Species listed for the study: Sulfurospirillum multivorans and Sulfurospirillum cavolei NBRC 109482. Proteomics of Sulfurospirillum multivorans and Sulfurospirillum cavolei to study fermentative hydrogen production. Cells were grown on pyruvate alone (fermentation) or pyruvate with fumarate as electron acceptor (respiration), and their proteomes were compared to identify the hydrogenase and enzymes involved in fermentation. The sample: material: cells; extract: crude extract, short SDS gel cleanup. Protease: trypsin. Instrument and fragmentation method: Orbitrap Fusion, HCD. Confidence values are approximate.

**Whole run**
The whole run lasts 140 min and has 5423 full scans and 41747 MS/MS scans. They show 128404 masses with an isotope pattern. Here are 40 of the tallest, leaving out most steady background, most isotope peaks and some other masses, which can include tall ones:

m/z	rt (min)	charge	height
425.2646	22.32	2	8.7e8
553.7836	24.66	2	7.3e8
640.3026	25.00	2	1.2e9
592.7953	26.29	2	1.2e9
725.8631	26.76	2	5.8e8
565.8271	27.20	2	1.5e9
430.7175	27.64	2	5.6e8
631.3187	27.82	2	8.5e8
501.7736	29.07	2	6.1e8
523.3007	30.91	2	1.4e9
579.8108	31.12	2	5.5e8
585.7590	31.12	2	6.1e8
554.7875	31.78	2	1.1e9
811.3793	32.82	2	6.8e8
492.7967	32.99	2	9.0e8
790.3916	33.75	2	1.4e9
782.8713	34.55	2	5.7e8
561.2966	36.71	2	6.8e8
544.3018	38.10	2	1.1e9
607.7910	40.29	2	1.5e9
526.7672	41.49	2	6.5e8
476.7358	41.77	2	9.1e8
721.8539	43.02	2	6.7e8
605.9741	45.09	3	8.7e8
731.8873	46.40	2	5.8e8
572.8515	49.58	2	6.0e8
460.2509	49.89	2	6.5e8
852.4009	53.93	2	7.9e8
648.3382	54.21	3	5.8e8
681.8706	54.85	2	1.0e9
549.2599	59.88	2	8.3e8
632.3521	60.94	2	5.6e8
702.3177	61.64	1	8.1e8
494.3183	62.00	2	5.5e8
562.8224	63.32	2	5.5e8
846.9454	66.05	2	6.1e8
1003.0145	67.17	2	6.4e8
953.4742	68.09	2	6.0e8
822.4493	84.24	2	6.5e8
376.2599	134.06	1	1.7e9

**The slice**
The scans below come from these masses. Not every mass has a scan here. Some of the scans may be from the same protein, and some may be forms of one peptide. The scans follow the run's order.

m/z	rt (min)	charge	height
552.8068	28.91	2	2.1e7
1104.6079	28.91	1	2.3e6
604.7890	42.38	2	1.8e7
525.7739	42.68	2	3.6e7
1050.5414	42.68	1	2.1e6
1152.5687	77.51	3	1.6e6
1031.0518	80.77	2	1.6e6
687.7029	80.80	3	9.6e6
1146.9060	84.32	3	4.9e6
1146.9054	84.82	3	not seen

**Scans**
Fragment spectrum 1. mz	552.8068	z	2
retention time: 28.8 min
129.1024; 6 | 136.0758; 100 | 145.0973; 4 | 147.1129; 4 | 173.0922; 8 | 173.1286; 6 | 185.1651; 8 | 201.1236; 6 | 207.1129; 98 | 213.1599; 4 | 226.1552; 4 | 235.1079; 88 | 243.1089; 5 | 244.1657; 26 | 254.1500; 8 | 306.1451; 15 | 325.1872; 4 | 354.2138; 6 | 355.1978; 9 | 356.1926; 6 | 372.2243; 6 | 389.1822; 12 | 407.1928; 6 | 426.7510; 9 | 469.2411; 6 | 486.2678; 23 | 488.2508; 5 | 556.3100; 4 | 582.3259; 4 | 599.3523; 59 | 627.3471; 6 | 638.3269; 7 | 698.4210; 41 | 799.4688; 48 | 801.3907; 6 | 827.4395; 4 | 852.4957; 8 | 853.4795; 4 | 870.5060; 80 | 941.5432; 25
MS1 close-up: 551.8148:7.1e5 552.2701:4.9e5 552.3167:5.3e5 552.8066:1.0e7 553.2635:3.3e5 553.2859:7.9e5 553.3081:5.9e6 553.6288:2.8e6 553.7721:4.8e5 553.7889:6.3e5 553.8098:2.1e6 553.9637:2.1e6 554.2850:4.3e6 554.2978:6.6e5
Candidates, best first:
- YAATVLNQPK	99%
Annotation: y1-H2O at 129.1024; Imm-Y at 136.0758; internal AT-CO at 145.0973; y1 at 147.1129; internal AT at 173.0922; internal TV-CO at 173.1286; internal VL-CO at 185.1651; internal TV at 201.1236; a2 at 207.1129; internal VL at 213.1599; y2-H2O at 226.1552; b2 at 235.1079; internal NQ at 243.1089; y2 at 244.1657; b3 at 306.1451; y3-H2O at 354.2138; y3-NH3 at 355.1978; internal LNQ at 356.1926; y3 at 372.2243; b4-H2O at 389.1822; b4 at 407.1928; y8-H2O++ at 426.7510; y4-NH3 at 469.2411; y4 at 486.2678; b5-H2O at 488.2508; y5-NH3 at 582.3259; y5 at 599.3523; y6 at 698.4210; y7 at 799.4688; y8-H2O at 852.4957; y8-NH3 at 853.4795; y8 at 870.5060; y9 at 941.5432

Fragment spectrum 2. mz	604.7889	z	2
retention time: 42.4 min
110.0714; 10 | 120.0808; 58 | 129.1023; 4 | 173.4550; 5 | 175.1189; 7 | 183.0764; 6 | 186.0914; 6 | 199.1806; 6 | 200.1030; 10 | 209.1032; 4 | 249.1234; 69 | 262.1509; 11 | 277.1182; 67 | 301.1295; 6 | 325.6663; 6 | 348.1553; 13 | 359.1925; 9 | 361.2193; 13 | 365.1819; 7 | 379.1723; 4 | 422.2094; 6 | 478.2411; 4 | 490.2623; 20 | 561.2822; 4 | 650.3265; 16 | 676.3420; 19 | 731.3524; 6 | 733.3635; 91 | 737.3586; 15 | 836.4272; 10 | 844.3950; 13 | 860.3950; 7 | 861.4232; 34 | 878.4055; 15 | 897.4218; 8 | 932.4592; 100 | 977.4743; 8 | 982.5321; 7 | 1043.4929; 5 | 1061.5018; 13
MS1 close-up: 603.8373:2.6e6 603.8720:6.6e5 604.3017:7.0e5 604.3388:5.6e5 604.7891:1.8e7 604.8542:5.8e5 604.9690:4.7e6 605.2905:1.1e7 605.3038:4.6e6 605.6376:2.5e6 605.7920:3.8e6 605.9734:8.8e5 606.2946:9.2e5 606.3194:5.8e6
Candidates, best first:
- FEAQGWEVSR	99%
Annotation: Imm-F at 120.0808; y1 at 175.1189; internal AQ at 200.1030; a2 at 249.1234; y2 at 262.1509; b2 at 277.1182; b3 at 348.1553; y3 at 361.2193; y7-H2O++ at 422.2094; y4 at 490.2623; y5 at 676.3420; y6 at 733.3635; y7-NH3 at 844.3950; y7 at 861.4232; y8 at 932.4592; y9-H2O at 1043.4929; y9 at 1061.5018
Likely also present: HYLFTSEVVSPGHPDK (3+, m/z 604.97): b2 at 301.1295; y3 at 359.1925; b4 at 561.2822; y6 at 650.3265; y7 at 737.3586; y8 at 836.4272; b7 at 878.4055; b8 at 977.4743

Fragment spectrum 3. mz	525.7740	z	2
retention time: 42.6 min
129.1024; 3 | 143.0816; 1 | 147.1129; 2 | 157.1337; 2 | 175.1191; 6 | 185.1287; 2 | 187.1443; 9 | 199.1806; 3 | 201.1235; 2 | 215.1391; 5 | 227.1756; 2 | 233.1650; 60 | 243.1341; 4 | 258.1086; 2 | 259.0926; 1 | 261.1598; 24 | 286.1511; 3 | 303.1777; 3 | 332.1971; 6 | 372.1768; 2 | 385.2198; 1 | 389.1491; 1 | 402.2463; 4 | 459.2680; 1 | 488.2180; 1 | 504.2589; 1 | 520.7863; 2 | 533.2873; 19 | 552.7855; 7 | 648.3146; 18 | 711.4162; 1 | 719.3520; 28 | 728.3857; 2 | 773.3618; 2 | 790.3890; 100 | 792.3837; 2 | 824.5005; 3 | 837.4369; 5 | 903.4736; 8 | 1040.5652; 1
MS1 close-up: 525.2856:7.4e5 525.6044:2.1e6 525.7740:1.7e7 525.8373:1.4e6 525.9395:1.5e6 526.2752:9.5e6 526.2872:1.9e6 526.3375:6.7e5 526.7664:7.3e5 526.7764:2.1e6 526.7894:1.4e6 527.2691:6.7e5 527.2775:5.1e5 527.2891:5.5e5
Candidates, best first:
- FLAADMVQR	99%
Annotation: internal AA at 143.0816; internal LA-CO at 157.1337; y1 at 175.1191; internal LA at 185.1287; a2 at 233.1650; internal AAD at 258.1086; b2 at 261.1598; y2-NH3 at 286.1511; y2 at 303.1777; b3 at 332.1971; b4-H2O at 385.2198; internal AADM at 389.1491; y3 at 402.2463; y4 at 533.2873; y5 at 648.3146; y6 at 719.3520; y7-NH3 at 773.3618; y7 at 790.3890; y8 at 903.4736

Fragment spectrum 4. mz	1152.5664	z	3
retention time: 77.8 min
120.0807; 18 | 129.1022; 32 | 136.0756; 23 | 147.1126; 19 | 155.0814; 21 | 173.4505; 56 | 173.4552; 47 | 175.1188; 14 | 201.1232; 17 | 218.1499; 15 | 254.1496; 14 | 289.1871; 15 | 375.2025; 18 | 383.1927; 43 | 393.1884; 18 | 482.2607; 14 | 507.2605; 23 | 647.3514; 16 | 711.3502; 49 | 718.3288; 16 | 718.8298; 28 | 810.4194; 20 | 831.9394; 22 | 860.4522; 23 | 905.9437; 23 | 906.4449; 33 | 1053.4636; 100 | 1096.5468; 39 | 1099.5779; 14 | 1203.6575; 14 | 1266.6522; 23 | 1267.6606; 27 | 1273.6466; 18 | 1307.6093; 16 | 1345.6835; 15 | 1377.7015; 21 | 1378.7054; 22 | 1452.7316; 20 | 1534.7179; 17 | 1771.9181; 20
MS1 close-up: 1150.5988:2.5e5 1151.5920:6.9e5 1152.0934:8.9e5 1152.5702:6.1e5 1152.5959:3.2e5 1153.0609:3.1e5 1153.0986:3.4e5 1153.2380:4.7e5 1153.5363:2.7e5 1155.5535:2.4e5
Candidates, best first:
- TPGHPEYGDVPGVEVTTGPLGQ[+0.9840]GITNAVGFAM[+15.9949]AAK	90%
Annotation: Imm-F at 120.0807; y1-H2O at 129.1022; Imm-Y at 136.0756; y1 at 147.1126; internal PG at 155.0814; y2-NH3 at 201.1232; y2 at 218.1499; internal VPG at 254.1496; y3 at 289.1871; internal AVGF at 375.2025; internal PGVE at 383.1927; b4 at 393.1884; internal PGVEV at 482.2607; y5 at 507.2605; y7-CH4SO at 647.3514; y7 at 711.3502; b14++ at 718.3288; b14++ isotope at 718.8298; y8 at 810.4194; b10 at 1053.4636; y11 at 1096.5468; y13 at 1266.6522; y13 isotope at 1267.6606; b15 at 1534.7179

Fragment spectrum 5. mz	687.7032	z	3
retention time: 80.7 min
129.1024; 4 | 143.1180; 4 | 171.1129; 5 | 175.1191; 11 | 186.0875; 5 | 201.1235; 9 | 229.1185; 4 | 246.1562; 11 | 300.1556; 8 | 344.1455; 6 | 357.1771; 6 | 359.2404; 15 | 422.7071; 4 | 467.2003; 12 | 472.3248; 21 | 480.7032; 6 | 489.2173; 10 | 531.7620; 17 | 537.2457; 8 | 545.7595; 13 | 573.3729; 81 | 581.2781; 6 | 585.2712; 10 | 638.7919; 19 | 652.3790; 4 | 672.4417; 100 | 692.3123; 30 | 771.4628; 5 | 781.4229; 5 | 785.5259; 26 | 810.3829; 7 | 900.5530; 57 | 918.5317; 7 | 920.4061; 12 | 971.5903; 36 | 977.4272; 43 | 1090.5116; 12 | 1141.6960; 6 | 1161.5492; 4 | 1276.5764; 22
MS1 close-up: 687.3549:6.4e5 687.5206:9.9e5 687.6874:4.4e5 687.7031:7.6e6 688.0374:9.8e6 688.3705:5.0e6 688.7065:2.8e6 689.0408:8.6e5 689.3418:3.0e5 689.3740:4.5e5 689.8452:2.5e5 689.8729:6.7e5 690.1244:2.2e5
Candidates, best first:
- ANSGHPGAPMGLADIVTILAR	99%
Annotation: internal GL-CO at 143.1180; internal GL at 171.1129; y1 at 175.1191; b2 at 186.0875; internal VT at 201.1235; internal DI at 229.1185; y2 at 246.1562; internal LAD at 300.1556; internal GLAD at 357.1771; y3 at 359.2404; b5 at 467.2003; y4 at 472.3248; b11-NH3++ at 480.7032; b11++ at 489.2173; b12-NH3++ at 537.2457; b12++ at 545.7595; y5 at 573.3729; b13++ at 581.2781; internal PMGLAD at 585.2712; b14++ at 638.7919; y6 at 672.4417; b8 at 692.3123; y7 at 785.5259; y8 at 900.5530; b10 at 920.4061; y9 at 971.5903; b11 at 977.4272; b12 at 1090.5116; y11 at 1141.6960; b13 at 1161.5492; b14 at 1276.5764

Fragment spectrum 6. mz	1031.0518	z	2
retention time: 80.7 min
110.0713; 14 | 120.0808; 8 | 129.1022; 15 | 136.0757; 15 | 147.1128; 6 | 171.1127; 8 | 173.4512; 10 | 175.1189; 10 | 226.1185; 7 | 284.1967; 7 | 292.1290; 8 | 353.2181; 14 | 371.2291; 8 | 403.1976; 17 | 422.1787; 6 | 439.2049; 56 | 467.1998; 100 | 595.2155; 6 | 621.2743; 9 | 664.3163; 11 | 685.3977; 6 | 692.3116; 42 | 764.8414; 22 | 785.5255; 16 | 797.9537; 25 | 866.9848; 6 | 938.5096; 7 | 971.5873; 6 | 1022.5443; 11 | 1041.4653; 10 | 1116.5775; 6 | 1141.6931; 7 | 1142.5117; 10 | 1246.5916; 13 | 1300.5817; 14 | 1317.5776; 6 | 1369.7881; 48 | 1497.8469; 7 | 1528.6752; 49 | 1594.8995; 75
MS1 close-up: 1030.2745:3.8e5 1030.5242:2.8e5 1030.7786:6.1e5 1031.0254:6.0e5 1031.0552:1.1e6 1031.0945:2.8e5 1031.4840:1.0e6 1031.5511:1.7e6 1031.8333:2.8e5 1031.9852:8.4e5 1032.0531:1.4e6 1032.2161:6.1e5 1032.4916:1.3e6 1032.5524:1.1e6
The same neutral mass as scan 5, in a different charge state and at about the same time. Shared peaks include scan 5's b5, b8, y1, y7, y9 and y11.
Candidates, best first:
- ANSGHPGAPMGLADIVTILAR	90%
Annotation: Imm-H at 110.0713; internal GL at 171.1127; y1 at 175.1189; internal PGA at 226.1185; a5 at 439.2049; b5 at 467.1998; b7 at 621.2743; a8 at 664.3163; y13++ at 685.3977; b8 at 692.3116; y7 at 785.5255; y16++ at 797.9537; y19++ at 938.5096; y9 at 971.5873; p-NH3++ at 1022.5443; y11 at 1141.6931; y13 at 1369.7881; y15 at 1497.8469; y16 at 1594.8995

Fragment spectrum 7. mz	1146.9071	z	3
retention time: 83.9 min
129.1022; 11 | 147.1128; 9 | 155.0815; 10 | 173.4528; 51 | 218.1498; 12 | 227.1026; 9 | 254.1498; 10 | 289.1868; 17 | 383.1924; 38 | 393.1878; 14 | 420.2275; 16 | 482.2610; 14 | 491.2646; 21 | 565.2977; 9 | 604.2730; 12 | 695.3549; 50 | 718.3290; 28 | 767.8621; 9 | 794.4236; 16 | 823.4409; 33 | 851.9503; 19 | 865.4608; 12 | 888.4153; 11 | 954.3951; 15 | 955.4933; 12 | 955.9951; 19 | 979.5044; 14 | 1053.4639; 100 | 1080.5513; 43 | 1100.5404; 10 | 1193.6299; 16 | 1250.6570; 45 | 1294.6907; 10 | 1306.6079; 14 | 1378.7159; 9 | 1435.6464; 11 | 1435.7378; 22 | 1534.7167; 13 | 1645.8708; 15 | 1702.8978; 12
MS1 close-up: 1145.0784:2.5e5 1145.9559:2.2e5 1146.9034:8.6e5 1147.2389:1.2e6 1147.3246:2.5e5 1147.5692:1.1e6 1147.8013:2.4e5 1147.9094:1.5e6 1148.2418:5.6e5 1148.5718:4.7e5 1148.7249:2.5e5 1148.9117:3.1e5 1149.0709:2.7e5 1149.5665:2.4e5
Relative to scan 4, the neutral mass is about 16.98 Da lighter. Shared peaks include that scan's b4, b10, b14++, b15, y1, y2 and y3.
Candidates, best first:
- TPGHPEYGDVPGVEVTTGPLGQGITNAVGFAMAAK	99%
Annotation: y1-H2O at 129.1022; y1 at 147.1128; internal PG at 155.0815; y2 at 218.1498; internal PE at 227.1026; internal VPG at 254.1498; y3 at 289.1868; internal PGVE at 383.1924; b4 at 393.1878; y4 at 420.2275; internal PGVEV at 482.2610; y5 at 491.2646; b12++ at 604.2730; y7 at 695.3549; b14++ at 718.3290; b15++ at 767.8621; y8 at 794.4236; y17++ at 823.4409; y18++ at 851.9503; y9 at 865.4608; b18-H2O++ at 888.4153; b9 at 954.3951; y10 at 979.5044; b10 at 1053.4639; y11 at 1080.5513; y12 at 1193.6299; y13 at 1250.6570; b13 at 1306.6079; y14 at 1378.7159; b14 at 1435.6464; y15 at 1435.7378; b15 at 1534.7167; y17 at 1645.8708; y18 at 1702.8978

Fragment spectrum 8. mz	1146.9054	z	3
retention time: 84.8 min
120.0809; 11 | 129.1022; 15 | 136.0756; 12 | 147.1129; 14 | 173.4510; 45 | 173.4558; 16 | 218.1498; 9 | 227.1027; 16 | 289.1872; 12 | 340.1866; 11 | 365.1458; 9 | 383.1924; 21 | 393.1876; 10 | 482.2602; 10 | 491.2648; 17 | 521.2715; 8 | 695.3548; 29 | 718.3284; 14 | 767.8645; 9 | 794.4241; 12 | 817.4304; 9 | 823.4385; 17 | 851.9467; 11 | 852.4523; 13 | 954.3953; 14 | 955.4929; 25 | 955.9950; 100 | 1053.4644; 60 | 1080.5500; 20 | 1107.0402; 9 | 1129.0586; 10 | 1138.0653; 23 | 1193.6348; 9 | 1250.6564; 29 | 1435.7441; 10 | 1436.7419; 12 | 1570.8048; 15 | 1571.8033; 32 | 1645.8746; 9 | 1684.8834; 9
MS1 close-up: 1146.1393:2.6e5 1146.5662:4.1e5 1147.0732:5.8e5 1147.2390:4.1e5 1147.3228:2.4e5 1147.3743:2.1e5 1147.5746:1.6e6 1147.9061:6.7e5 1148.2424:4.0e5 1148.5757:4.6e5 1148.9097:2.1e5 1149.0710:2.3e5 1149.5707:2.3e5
The same precursor as scan 7. Recurring here: that scan's y8, y11, y12, y13, y15, y17, y17++ and y18++.
Candidates, best first:
- TPGHPEYGDVPGVEVTTGPLGQGITNAVGFAMAAK	99%
Annotation: Imm-F at 120.0809; y1-H2O at 129.1022; Imm-Y at 136.0756; y1 at 147.1129; y2 at 218.1498; internal PE at 227.1027; y3 at 289.1872; internal PGVE at 383.1924; b4 at 393.1876; internal PGVEV at 482.2602; y5 at 491.2648; y7 at 695.3548; b14++ at 718.3284; b15++ at 767.8645; y8 at 794.4241; y17++ at 823.4385; y18++ at 851.9467; y18++ isotope at 852.4523; b9 at 954.3953; b10 at 1053.4644; y11 at 1080.5500; y12 at 1193.6348; y13 at 1250.6564; y15 at 1435.7441; y15 isotope at 1436.7419; y17 at 1645.8746; y18-H2O at 1684.8834

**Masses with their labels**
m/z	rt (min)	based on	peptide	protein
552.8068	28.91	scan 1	YAATVLNQPK	Transketolase (A0AA86AN61)
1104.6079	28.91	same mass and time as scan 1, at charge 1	YAATVLNQPK	Transketolase (A0AA86AN61)
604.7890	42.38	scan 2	FEAQGWEVSR	Transketolase (A0AA86AN61)
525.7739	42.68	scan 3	FLAADMVQR	Transketolase (A0AA86AN61)
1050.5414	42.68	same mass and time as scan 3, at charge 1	FLAADMVQR	Transketolase (A0AA86AN61)
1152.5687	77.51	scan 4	TPGHPEYGDVPGVEVTTGPLGQ[+0.9840]GITNAVGFAM[+15.9949]AAK	Transketolase (A0AA86AN61)
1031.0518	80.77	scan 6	ANSGHPGAPMGLADIVTILAR	Transketolase (A0AA86AN61)
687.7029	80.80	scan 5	ANSGHPGAPMGLADIVTILAR	Transketolase (A0AA86AN61)
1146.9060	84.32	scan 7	TPGHPEYGDVPGVEVTTGPLGQGITNAVGFAMAAK	Transketolase (A0AA86AN61)
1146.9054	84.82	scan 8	TPGHPEYGDVPGVEVTTGPLGQGITNAVGFAMAAK	Transketolase (A0AA86AN61)

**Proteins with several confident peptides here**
- Scans 1, 2, 3, 4, 5, 6, 7 and 8: 5 peptides of Transketolase (SMUL_2669, A0AA86AN61). These scans cover residues 16-45, 99-143 and 207-216 of its 664 residues.